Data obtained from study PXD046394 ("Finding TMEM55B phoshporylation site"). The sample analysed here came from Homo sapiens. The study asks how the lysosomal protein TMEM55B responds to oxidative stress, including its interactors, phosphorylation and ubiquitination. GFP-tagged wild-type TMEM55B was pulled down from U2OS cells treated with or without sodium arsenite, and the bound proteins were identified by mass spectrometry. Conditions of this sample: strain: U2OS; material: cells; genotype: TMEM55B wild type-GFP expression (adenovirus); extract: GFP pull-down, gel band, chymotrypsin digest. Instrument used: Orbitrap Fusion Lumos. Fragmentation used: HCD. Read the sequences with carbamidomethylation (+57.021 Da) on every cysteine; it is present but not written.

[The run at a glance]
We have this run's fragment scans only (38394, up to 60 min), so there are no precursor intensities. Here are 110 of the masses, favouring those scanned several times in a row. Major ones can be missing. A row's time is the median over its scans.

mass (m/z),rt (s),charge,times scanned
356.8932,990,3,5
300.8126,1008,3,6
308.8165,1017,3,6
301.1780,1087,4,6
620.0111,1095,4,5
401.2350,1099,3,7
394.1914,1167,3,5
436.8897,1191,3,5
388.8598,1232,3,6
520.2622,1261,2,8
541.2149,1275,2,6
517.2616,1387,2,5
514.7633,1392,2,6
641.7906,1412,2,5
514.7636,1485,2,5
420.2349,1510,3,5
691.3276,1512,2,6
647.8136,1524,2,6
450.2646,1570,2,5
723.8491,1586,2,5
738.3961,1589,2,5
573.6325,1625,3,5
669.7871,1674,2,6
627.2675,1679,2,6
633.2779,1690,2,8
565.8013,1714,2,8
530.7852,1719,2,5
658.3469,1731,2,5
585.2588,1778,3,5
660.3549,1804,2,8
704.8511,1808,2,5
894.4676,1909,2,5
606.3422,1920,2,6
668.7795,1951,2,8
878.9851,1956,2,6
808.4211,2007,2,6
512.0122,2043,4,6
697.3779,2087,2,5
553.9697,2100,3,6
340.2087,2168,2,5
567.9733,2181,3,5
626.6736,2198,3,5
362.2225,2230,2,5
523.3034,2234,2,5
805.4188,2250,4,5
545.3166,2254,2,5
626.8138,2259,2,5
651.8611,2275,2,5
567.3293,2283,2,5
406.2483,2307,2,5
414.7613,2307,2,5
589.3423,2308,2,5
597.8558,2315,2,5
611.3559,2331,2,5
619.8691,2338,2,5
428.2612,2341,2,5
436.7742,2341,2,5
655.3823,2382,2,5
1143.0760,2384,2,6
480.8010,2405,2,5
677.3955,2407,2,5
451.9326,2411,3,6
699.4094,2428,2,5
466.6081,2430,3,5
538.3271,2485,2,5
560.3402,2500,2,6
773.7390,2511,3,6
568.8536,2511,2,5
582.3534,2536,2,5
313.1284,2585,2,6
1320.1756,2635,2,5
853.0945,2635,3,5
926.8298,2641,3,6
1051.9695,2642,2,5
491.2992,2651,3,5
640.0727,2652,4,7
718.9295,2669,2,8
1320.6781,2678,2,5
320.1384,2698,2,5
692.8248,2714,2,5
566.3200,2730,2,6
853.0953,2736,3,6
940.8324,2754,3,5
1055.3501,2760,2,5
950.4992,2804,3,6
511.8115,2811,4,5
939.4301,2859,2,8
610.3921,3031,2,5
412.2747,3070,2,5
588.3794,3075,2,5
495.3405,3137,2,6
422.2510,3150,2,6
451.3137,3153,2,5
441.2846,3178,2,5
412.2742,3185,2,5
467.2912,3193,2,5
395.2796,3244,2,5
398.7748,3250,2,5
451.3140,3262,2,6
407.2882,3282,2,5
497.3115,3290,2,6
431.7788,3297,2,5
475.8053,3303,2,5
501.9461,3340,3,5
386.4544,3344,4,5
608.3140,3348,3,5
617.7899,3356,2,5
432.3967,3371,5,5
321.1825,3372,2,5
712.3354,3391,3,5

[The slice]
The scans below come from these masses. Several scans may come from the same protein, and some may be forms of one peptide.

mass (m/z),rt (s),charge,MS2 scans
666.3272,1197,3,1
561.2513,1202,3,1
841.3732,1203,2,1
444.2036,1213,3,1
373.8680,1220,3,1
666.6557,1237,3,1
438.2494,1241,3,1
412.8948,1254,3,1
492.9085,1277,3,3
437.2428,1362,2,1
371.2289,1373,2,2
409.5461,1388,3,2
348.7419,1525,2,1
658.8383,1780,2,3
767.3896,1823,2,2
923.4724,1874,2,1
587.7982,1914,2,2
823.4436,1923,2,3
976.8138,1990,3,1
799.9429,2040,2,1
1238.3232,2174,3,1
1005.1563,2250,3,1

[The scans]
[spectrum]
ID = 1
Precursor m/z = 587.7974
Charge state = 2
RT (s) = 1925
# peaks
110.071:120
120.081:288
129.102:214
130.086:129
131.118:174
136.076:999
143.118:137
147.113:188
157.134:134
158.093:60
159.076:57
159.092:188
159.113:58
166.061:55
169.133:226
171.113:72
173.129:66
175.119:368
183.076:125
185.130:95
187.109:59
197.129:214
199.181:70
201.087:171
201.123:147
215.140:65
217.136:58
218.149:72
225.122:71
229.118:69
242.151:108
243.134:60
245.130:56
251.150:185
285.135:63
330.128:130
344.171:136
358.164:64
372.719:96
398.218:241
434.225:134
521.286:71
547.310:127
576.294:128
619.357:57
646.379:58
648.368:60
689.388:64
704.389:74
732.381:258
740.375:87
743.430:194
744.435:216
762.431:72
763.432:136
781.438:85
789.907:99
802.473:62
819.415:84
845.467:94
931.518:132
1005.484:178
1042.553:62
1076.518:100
Interpreted peaks: none made
Proposed peptide: no confident match
Part of the spectrum fits: IHFPLATYAPVISAEK, 3+, precursor 586.33. Ions: y1 147.113, b2 251.150, b3 398.218, y4 434.225, y5 547.310, y6 646.379, y7 743.430

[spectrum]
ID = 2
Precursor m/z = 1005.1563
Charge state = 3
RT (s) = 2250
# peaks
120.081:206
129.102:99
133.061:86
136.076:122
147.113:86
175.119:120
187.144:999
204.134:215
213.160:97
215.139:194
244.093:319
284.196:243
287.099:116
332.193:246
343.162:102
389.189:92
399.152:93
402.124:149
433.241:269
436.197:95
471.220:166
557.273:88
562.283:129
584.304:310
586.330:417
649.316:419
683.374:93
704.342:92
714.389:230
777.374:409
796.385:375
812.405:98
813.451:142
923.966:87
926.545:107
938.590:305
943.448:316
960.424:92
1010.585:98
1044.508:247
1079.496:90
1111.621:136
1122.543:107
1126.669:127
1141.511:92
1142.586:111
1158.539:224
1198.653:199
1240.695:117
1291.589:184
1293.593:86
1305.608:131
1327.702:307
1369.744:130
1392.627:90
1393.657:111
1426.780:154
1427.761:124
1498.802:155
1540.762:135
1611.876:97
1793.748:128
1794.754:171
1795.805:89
Interpreted peaks: none made
Proposed peptide: not identified

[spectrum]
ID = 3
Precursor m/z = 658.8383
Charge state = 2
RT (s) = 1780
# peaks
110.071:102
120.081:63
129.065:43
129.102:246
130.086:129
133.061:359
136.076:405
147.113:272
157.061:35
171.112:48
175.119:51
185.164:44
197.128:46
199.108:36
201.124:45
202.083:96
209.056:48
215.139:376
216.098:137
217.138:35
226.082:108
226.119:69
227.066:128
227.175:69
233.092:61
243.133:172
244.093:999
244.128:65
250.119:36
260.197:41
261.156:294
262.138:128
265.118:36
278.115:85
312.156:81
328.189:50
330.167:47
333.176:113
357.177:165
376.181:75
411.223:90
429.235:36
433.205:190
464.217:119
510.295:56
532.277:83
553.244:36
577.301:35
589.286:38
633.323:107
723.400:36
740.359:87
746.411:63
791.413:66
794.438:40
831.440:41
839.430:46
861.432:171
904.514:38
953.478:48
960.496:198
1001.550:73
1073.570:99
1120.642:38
Interpreted peaks:
147.113 → y1
260.197 → y2
791.413 → y7
1001.550 → y9
202.083 → b2
129.102 → y1-18
130.086 → y1-17
Proposed peptide: SNNPLSSELDLK (90%)
From: Teneurin-2 (TENM2, Q9NT68)

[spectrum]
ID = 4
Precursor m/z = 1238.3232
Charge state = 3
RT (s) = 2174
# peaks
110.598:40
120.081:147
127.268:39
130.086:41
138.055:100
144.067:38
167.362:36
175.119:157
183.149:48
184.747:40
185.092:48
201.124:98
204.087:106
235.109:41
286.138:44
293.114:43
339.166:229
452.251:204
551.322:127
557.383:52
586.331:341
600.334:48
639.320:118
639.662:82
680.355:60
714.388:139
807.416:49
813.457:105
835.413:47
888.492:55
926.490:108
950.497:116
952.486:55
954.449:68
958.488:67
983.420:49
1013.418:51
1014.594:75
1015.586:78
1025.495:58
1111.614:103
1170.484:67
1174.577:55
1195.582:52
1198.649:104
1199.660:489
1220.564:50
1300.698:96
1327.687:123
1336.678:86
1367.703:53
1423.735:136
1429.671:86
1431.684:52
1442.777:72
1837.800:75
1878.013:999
Interpreted peaks: none made
Proposed peptide: none found

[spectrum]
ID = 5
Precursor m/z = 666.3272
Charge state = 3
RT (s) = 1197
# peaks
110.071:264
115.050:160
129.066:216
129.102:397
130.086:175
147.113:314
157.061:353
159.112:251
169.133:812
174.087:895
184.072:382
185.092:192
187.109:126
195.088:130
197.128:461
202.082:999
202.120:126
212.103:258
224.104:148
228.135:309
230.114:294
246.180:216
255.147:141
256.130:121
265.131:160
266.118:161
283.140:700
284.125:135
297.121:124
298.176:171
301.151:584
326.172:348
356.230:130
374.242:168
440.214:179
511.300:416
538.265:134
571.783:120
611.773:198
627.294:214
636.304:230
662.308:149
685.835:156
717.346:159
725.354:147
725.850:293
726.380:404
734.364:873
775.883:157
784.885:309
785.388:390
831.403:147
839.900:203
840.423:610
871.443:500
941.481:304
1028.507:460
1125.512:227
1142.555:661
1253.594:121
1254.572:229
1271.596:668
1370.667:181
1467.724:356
Interpreted peaks:
147.113 → y1
246.180 → y2
374.242 → y3
511.300 → y4
840.423 → y7
941.481 → y8
1028.507 → y9
1142.555 → y10
571.783 → y10^2
636.304 → y11^2
1370.667 → y12
685.835 → y12^2
1467.724 → y13
734.364 → y13^2
784.885 → y14^2
202.082 → b2
301.151 → b3
726.380 → b7
1271.596 → b12
129.102 → y1-18
130.086 → y1-17
356.230 → y3-18
1125.512 → y10-17
627.294 → y11-18^2
725.354 → y13-18^2
725.850 → y13-17^2
775.883 → y14-18^2
839.900 → y15-18^2
184.072 → b2-18
283.140 → b3-18
284.125 → b3-17
1253.594 → b12-18
1254.572 → b12-17
174.087 → a2
159.112 → SV-28 internal
169.133 → PV-28 internal
187.109 → SV internal
197.128 → PV internal
202.120 → QT-28 internal
212.103 → QT-18 internal
228.135 → VQ internal
230.114 → QT internal
298.176 → TPV internal
326.172 → PVE internal
440.214 → PVEN internal
110.071 → imm. H
785.388 → y14^2+i
Proposed peptide: NSVQTPVENSTNSQHQVK (99%)
From: Probable ATP-dependent RNA helicase DDX20 (DDX20, Q9UHI6)

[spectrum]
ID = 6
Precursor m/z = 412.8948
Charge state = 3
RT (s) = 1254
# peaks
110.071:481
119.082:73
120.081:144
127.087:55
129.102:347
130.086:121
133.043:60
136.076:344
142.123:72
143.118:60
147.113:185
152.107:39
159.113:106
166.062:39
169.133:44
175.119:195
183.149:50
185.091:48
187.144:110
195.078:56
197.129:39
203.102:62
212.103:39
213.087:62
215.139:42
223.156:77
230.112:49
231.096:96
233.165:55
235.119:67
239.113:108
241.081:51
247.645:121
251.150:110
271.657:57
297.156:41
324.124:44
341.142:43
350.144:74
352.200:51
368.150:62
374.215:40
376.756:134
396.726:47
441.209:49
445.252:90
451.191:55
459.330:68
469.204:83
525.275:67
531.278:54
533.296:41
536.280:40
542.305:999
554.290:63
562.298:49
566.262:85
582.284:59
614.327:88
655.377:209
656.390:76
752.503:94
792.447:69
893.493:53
Interpreted peaks:
175.119 → y1
374.215 → y3
445.252 → y4
542.305 → y5
271.657 → y5^2
792.447 → y7
396.726 → y7^2
893.493 → y8
562.298 → y10^2
215.139 → b2
582.284 → b5
525.275 → y5-17
197.129 → b2-18
187.144 → a2
554.290 → a5
297.156 → PAQ internal
352.200 → THL internal
469.204 → TETH internal
110.071 → imm. H
Proposed peptide: LTETHLPAQAR (99%)
From: Mitotic checkpoint serine/threonine-protein kinase BUB1 (BUB1, O43683)

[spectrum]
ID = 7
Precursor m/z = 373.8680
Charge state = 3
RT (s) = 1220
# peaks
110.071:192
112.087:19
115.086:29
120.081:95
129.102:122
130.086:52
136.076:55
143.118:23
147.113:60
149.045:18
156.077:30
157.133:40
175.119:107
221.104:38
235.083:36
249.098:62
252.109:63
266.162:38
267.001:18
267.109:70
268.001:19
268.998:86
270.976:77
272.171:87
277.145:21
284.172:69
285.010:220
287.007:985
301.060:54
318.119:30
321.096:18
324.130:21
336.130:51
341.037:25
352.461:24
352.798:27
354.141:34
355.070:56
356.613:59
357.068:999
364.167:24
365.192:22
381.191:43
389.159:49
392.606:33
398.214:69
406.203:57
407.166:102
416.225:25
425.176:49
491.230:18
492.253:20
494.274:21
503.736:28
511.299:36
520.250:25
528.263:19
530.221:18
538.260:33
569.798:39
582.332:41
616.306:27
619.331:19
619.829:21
Interpreted peaks:
147.113 → y1
284.172 → y2
398.214 → y3
511.299 → y4
582.332 → y5
267.109 → b2
354.141 → b3
425.176 → b4
538.260 → b5
129.102 → y1-18
130.086 → y1-17
266.162 → y2-18
381.191 → y3-17
494.274 → y4-17
249.098 → b2-18
336.130 → b3-18
407.166 → b4-18
520.250 → b5-18
365.192 → INH internal
110.071 → imm. H
Proposed peptide: EHSALAINHK (99%)
From: CTP synthase 1 (CTPS1, P17812) (or a close relative)

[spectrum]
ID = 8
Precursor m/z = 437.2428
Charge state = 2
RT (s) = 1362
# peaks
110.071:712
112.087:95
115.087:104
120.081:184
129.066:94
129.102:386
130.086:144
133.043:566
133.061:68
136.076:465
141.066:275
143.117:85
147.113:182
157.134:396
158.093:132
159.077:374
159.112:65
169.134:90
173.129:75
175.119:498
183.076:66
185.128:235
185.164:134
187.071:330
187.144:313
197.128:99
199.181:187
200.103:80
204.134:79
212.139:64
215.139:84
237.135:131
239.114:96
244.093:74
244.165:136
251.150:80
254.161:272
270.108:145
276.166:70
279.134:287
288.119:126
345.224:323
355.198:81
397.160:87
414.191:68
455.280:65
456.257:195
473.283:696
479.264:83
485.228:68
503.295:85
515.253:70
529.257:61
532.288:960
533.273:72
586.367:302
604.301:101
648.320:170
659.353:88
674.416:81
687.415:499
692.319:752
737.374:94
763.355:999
Interpreted peaks:
175.119 → y1
345.224 → y3
473.283 → y4
586.367 → y5
687.415 → y6
187.071 → b2
288.119 → b3
529.257 → b5
158.093 → y1-17
456.257 → y4-17
270.108 → b3-18
159.077 → a2
112.087 → imm. R-17
Proposed peptide: GETIQGLR (99%)
From: Translation initiation factor eIF2B subunit alpha (EIF2B1, Q14232)

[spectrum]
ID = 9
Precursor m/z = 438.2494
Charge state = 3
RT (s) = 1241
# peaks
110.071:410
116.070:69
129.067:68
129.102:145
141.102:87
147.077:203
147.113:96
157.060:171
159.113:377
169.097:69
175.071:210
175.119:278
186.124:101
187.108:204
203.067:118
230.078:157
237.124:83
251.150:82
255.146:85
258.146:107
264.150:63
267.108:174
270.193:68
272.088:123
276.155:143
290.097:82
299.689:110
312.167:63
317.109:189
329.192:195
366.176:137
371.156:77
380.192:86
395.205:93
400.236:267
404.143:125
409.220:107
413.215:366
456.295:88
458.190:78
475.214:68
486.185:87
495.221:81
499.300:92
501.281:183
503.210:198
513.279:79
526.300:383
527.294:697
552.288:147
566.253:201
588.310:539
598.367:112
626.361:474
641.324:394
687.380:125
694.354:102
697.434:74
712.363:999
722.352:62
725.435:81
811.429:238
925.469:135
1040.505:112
Interpreted peaks:
175.119 → y1
329.192 → y3
400.236 → y4
501.281 → y5
588.310 → y6
687.380 → y7
270.193 → b2
527.294 → b4
264.150 → b4^2
626.361 → b5
725.435 → b6
255.146 → y2-17
312.167 → y3-17
513.279 → y10-18^2
499.300 → a4
598.367 → a5
697.434 → a6
Proposed peptide: LRQEVVSTAGPR (99%)
From: Inactive rhomboid protein 1 (RHBDF1, Q96CC6)
Likely also present: VSSDNVADLHEK, 3+, precursor 438.55. Ions: y1 147.113, b2 187.108, y2 276.155, y3 413.215, b5 503.210, y4 526.300, y5 641.324, y6 712.363, y7 811.429, y8 925.469, y9 1040.505

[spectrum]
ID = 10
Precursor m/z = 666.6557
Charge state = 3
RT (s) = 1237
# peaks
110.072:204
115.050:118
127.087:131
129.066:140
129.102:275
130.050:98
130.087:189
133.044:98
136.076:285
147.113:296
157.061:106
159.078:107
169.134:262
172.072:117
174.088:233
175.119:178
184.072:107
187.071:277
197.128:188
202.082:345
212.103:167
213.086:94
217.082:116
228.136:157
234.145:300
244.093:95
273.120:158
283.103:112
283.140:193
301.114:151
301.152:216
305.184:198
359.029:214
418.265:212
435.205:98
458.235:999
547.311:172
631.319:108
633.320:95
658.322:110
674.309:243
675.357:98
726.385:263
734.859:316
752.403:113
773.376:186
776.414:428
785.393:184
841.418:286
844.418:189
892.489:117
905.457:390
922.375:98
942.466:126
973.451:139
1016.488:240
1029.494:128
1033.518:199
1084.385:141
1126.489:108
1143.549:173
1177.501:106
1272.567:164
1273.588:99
Compared with scan 5, this peptide measures about 0.99 Da heavier. Recurring here: scan 5's b2, b3, b7 and y1. Moved by the same mass: that scan's b12 to 1272.567, y7 to 841.418, y8 to 942.466, y9 to 1029.494, y10 to 1143.549.
Interpreted peaks:
147.113 → y1
841.418 → y7
942.466 → y8
1029.494 → y9
1143.549 → y10
734.859 → y13^2
785.393 → y14^2
202.082 → b2
301.152 → b3
726.385 → b7
1272.567 → b12
129.102 → y1-18
130.087 → y1-17
184.072 → b2-18
283.140 → b3-18
174.088 → a2
110.072 → imm. H
Proposed peptide: NSVQTPVENSTN(deam)SQHQVK (95%)
From: Probable ATP-dependent RNA helicase DDX20 (DDX20, Q9UHI6)

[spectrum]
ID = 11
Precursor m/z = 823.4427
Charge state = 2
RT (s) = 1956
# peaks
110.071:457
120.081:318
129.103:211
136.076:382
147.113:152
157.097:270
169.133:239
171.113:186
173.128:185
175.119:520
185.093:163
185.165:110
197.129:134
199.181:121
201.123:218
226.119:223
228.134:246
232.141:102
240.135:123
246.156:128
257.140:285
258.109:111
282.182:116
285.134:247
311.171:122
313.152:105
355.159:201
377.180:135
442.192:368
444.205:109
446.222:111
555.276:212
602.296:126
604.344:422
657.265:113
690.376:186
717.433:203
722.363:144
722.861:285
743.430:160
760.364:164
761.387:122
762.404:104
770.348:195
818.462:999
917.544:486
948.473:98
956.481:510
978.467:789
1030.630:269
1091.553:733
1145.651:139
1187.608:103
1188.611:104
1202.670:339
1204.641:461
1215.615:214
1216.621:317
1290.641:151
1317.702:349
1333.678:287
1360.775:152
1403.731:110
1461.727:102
Interpreted peaks:
175.119 → y1
232.141 → y2
604.344 → y6
717.433 → y7
818.462 → y8
917.544 → y9
1030.630 → y10
1145.651 → y11
1202.670 → y12
1317.702 → y13
171.113 → b2
444.205 → b5
240.135 → b3-18
311.171 → b4-18
Proposed peptide: IGSADGDLVTLGTTIGR (99%)
From: Teneurin-2 (TENM2, Q9NT68)
Likely also present: SPQELLCGASLISDR, 2+, precursor 823.42. Ions: b2 185.093, b3 313.152, y3 377.180, b4 442.192, b5 555.276, y6 690.376, y9 978.467, y10 1091.553, y11 1204.641, y12 1333.678

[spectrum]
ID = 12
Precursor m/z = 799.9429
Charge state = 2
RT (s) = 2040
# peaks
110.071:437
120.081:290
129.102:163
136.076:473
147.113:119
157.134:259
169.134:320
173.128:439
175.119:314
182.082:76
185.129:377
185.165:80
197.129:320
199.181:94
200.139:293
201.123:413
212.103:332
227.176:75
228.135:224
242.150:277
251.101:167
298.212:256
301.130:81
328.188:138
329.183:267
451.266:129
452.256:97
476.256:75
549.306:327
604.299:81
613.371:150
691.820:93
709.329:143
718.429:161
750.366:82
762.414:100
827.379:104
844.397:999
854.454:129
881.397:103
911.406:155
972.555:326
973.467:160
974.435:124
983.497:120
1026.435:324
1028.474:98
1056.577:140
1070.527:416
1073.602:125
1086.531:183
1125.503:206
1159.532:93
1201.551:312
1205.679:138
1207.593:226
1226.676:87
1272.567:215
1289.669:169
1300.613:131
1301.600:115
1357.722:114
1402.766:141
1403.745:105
Interpreted peaks:
175.119 → y1
451.266 → y3
762.414 → y6
972.555 → y8
1073.602 → y9
1289.669 → y11
1402.766 → y12
197.129 → b2
1056.577 → y9-17
169.134 → a2
136.076 → imm. Y
Proposed peptide: PVISETPLPVDLYR (99%)
From: Teneurin-2 (TENM2, Q9NT68)

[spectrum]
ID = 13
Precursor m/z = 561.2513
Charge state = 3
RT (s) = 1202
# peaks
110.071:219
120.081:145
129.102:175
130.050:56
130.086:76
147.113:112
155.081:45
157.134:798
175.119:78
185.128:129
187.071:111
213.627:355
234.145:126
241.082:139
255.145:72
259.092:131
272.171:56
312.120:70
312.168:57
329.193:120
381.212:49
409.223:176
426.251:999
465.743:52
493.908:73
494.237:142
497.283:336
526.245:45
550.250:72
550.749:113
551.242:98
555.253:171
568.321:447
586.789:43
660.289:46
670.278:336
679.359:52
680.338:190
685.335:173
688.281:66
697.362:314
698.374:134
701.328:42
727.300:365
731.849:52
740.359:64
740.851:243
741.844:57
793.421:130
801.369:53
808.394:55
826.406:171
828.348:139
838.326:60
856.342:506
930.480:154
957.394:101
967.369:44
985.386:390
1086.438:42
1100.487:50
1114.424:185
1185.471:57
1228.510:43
Interpreted peaks:
175.119 → y1
272.171 → y2
329.193 → y3
213.627 → y4^2
497.283 → y5
568.321 → y6
697.362 → y7
826.406 → y8
555.253 → b5
670.278 → b6
727.300 → b7
856.342 → b8
985.386 → b9
1114.424 → b10
1185.471 → b11
255.145 → y2-17
312.168 → y3-17
409.223 → y4-17
680.338 → y7-17
808.394 → y8-18
838.326 → b8-18
967.369 → b9-18
828.348 → a8
957.394 → a9
1086.438 → a10
155.081 → GP internal
187.071 → GE internal
241.082 → EE-18 internal
259.092 → EE internal
Proposed peptide: RGPDEDGEEEAAPGPR (99%)
From: Protein tweety homolog 3 (TTYH3, Q9C0H2)

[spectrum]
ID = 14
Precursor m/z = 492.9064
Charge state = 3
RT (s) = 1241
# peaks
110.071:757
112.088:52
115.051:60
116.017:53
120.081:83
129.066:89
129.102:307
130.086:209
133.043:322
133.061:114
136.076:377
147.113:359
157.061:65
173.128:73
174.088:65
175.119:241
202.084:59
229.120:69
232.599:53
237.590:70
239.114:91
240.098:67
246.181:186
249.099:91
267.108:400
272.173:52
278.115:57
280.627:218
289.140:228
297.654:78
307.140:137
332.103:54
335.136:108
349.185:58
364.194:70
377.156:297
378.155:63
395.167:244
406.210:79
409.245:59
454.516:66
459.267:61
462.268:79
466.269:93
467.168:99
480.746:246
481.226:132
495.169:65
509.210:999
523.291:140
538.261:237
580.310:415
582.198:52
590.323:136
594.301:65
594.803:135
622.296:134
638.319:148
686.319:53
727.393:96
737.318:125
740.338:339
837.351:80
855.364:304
Interpreted peaks:
175.119 → y1
480.746 → y9^2
538.261 → y10^2
594.803 → y11^2
638.319 → y12^2
202.084 → b2
174.088 → a2
112.088 → imm. R-17
Proposed peptide: NSSIDSGEAEVGRR (90%)
From: Teneurin-2 (TENM2, Q9NT68)
Likely also present: HEQNIDCGGGYVK, 3+, precursor 492.89. Ions: y1 147.113, y2 246.181, b2 267.108, b3 395.167, y3 409.245, y4 466.269, b4 509.210, y5 523.291, y6 580.310, b5 622.296, b6 737.318, y7 740.338, y8 855.364

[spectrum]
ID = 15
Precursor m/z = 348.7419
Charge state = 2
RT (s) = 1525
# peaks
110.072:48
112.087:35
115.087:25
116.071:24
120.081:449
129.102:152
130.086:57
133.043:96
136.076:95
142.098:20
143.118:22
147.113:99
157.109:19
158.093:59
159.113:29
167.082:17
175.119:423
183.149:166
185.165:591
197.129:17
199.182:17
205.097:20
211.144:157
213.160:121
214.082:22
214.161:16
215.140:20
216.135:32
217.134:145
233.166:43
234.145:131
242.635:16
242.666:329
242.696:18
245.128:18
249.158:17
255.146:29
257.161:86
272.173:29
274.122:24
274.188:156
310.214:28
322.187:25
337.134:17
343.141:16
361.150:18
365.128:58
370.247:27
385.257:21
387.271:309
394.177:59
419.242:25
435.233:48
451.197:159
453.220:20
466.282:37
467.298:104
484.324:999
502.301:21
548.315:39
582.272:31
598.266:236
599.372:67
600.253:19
Interpreted peaks: none made
Proposed peptide: none found

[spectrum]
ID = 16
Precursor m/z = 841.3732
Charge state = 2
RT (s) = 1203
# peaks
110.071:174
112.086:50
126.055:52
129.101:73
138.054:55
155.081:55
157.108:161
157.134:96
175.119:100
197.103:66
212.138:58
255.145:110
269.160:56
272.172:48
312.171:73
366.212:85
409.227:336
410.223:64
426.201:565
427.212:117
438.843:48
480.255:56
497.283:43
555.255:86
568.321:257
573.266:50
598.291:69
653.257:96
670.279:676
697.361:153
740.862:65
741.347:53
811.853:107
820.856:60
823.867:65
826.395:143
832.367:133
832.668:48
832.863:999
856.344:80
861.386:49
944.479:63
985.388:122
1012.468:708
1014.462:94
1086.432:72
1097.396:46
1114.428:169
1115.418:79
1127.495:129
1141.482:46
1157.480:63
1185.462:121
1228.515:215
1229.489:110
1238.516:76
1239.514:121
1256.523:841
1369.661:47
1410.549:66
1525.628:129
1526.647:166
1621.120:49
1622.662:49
Same neutral mass as scan 13, in a different charge state and at about the same time. Recurring here: scan 13's b9, b10, b11, y1, y2, y5, y6 and y7.
Interpreted peaks:
175.119 → y1
272.172 → y2
497.283 → y5
568.321 → y6
697.361 → y7
1012.468 → y10
1127.495 → y11
1525.628 → y15
555.255 → b5
670.279 → b6
856.344 → b8
985.388 → b9
1114.428 → b10
1185.462 → b11
157.108 → y1-18
255.145 → y2-17
312.171 → y3-17
480.255 → y5-17
1239.514 → y12-17
197.103 → b2-17
653.257 → b6-17
1097.396 → b10-17
1086.432 → a10
832.367 → prec-18^2
832.863 → prec-17^2
155.081 → GP internal
112.086 → imm. R-17
Proposed peptide: RGPDEDGEEEAAPGPR (99%)
From: Protein tweety homolog 3 (TTYH3, Q9C0H2)

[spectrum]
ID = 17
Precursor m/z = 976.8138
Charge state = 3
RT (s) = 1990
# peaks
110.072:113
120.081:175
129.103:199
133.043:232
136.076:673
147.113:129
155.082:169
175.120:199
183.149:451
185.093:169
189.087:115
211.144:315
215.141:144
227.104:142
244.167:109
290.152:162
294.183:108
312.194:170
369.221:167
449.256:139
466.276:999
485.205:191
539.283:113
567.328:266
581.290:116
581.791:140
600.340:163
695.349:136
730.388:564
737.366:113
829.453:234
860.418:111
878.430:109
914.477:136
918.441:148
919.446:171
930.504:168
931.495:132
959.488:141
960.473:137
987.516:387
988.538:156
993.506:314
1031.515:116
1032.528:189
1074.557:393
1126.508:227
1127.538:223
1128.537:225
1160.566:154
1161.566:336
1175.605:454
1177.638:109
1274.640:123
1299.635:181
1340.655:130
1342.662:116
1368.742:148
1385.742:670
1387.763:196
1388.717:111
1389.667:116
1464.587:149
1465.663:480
Interpreted peaks:
175.120 → y1
369.221 → y3
466.276 → y4
567.328 → y5
730.388 → y6
829.453 → y7
930.504 → y8
987.516 → y9
1074.557 → y10
1175.605 → y11
1385.742 → y13
189.087 → b2
878.430 → b9
449.256 → y4-17
860.418 → b9-18
155.082 → PG internal
183.149 → PL-28 internal
185.093 → SP internal
211.144 → PL internal
215.141 → LT internal
294.183 → TPL-18 internal
312.194 → TPL internal
120.081 → imm. F
136.076 → imm. Y
Proposed peptide: TSSGSTPLFSSSSPGYPLTSGTVYTPPPR (90%)
From: Teneurin-2 (TENM2, Q9NT68)

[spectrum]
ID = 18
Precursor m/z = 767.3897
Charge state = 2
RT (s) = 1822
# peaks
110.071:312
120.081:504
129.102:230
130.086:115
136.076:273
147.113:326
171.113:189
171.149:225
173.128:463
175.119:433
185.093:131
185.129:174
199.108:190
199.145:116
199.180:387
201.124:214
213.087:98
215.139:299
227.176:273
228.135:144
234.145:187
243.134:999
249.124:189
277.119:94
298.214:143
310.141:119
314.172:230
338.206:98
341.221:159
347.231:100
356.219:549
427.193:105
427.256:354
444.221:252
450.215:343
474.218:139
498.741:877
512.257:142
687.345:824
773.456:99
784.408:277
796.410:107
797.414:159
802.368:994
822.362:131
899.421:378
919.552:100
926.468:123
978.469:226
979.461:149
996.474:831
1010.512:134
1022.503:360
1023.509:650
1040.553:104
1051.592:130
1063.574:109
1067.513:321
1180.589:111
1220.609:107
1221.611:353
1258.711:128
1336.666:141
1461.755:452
Interpreted peaks:
175.119 → y1
796.410 → y6
1022.503 → y8
1220.609 → y10
199.145 → b2
314.172 → b3
996.474 → b9-17
171.149 → a2
120.081 → imm. F
Proposed peptide: VVDPTPEQFQAFR (90%)
From: RAF proto-oncogene serine/threonine-protein kinase (RAF1, P04049)

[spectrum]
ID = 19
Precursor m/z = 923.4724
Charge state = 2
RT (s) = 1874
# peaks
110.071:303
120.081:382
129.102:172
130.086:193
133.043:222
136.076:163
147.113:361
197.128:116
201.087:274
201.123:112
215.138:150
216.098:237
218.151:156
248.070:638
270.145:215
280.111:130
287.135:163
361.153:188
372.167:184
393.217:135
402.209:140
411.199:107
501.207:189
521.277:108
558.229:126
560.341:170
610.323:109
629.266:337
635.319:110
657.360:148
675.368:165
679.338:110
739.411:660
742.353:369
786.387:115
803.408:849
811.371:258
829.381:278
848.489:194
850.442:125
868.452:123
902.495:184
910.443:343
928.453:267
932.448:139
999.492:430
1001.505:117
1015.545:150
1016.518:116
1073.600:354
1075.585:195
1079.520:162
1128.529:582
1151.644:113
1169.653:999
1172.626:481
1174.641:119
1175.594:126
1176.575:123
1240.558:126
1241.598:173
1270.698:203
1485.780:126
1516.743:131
Interpreted peaks:
147.113 → y1
560.341 → y6
675.368 → y7
902.495 → y9
1169.653 → y12
1270.698 → y13
1485.780 → y15
248.070 → b2
361.153 → b3
129.102 → y1-18
130.086 → y1-17
657.360 → y7-18
1151.644 → y12-18
558.229 → b5-18
610.323 → PGINLD internal
133.043 → imm. C(cam)
Proposed peptide: SCISQTPGINLDLGSGVK (90%)
From: X antigen family member 1 (XAGE1A, Q9HD64)
Likely also present: AYHEQLSVAEITNACFEPANQM(ox)VK, 3+, precursor 922.76. Ions: b3 372.167, y3 393.217, b4 501.207, y4 521.277, b5 629.266, y5 635.319, b6 742.353, y7 803.408, b7 829.381, b8 928.453, y8 932.448, b9 999.492, y9 1079.520, b10 1128.529

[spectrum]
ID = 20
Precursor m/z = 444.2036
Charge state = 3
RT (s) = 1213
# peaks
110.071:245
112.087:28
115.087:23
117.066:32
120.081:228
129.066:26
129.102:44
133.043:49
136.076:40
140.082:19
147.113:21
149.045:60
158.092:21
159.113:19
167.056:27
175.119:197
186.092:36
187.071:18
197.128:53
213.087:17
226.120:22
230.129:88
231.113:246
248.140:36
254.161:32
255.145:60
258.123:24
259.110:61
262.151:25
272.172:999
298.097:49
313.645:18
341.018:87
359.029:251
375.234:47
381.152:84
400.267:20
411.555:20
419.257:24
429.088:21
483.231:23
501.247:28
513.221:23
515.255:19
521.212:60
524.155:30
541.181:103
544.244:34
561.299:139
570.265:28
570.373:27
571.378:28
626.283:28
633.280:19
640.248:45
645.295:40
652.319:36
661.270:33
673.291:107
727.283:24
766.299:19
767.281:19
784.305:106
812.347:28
Interpreted peaks:
175.119 → y1
272.172 → y2
515.255 → y4
652.319 → y5
812.347 → y6
158.092 → y1-17
254.161 → y2-18
255.145 → y2-17
258.123 → b2-18
259.110 → b2-17
501.247 → b5-18
521.212 → b9-18^2
248.140 → a2
213.087 → DP internal
298.097 → CH internal
381.152 → HQD internal
541.181 → CHQD internal
110.071 → imm. H
112.087 → imm. R-17
120.081 → imm. F
133.043 → imm. C(cam)
Proposed peptide: QFGSVCHQDPR (99%)
From: Inactive rhomboid protein 1 (RHBDF1, Q96CC6)
Likely also present: GGSRGEEVGELSR, 3+, precursor 444.89. Ions: y2 262.151, y3 375.234, b6 544.244, y5 561.299, b7 673.291

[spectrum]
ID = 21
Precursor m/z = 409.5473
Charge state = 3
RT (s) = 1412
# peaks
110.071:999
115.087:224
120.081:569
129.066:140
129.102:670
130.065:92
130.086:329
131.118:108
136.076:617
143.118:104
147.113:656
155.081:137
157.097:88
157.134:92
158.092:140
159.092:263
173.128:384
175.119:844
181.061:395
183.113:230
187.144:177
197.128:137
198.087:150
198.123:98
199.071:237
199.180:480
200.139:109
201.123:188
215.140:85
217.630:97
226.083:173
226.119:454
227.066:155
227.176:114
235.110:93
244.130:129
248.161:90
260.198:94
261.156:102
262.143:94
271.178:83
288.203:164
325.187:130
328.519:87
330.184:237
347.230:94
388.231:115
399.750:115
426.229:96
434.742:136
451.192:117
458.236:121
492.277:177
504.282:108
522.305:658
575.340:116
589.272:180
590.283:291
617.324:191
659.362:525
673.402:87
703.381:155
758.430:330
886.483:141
Interpreted peaks:
175.119 → y1
288.203 → y2
522.305 → y4
659.362 → y5
330.184 → y5^2
758.430 → y6
886.483 → y7
492.277 → y8^2
328.519 → y8^3
158.092 → y1-17
271.178 → y2-17
434.742 → y7-18^2
226.083 → b2-18
227.066 → b2-17
451.192 → b4-18
325.187 → PQV internal
110.071 → imm. H
120.081 → imm. F
Proposed peptide: QDPQVHSFIR (99%)
From: Inactive rhomboid protein 1 (RHBDF1, Q96CC6)

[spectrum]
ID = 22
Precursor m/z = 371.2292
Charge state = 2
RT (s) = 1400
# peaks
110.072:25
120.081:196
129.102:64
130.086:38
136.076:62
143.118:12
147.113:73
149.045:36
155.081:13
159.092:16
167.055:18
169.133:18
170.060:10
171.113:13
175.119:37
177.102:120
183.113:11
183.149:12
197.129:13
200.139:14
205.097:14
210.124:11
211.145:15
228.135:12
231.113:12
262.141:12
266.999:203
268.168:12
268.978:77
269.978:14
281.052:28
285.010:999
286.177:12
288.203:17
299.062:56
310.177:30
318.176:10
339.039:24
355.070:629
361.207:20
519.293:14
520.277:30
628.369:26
Interpreted peaks:
147.113 → y1
262.141 → y2
361.207 → y3
286.177 → y5^2
628.369 → y6
171.113 → b2
268.168 → b3
129.102 → y1-18
130.086 → y1-17
143.118 → a2
Proposed peptide: IGPLVDK (90%)
From: Teneurin-2 (TENM2, Q9NT68)

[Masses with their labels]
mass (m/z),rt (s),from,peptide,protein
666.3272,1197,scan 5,NSVQTPVENSTNSQHQVK,DDX20
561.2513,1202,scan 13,RGPDEDGEEEAAPGPR,TTYH3
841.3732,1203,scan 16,RGPDEDGEEEAAPGPR,TTYH3
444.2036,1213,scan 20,QFGSVCHQDPR,RHBDF1
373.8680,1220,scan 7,EHSALAINHK,CTPS1 (or a close relative)
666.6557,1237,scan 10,NSVQTPVENSTN(deam)SQHQVK,DDX20
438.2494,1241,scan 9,LRQEVVSTAGPR,RHBDF1
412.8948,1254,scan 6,LTETHLPAQAR,BUB1
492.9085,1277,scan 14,NSSIDSGEAEVGRR,TENM2
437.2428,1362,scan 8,GETIQGLR,EIF2B1
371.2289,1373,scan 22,IGPLVDK,TENM2
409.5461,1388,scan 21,QDPQVHSFIR,RHBDF1
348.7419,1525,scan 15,unknown,-
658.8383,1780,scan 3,SNNPLSSELDLK,TENM2
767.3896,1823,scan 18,VVDPTPEQFQAFR,RAF1
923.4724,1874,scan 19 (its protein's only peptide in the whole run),SCISQTPGINLDLGSGVK,XAGE1A (rests on one peptide)
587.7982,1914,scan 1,unknown,-
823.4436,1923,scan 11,IGSADGDLVTLGTTIGR,TENM2
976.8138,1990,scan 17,TSSGSTPLFSSSSPGYPLTSGTVYTPPPR,TENM2
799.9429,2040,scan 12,PVISETPLPVDLYR,TENM2
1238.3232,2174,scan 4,unknown,-
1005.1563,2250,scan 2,unknown,-

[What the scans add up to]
- Scans 3, 11, 12, 14, 17 and 22: 6 peptides of Teneurin-2 (TENM2, Q9NT68). These scans cover residues 322-350, 443-456, 2068-2074, 2105-2118, 2462-2473 and 2624-2640 of its 2774 residues.
- Scans 9, 20 and 21: 3 peptides of Inactive rhomboid protein 1 (RHBDF1, Q96CC6). These scans cover residues 340-351, 481-490 and 543-553 of its 855 residues.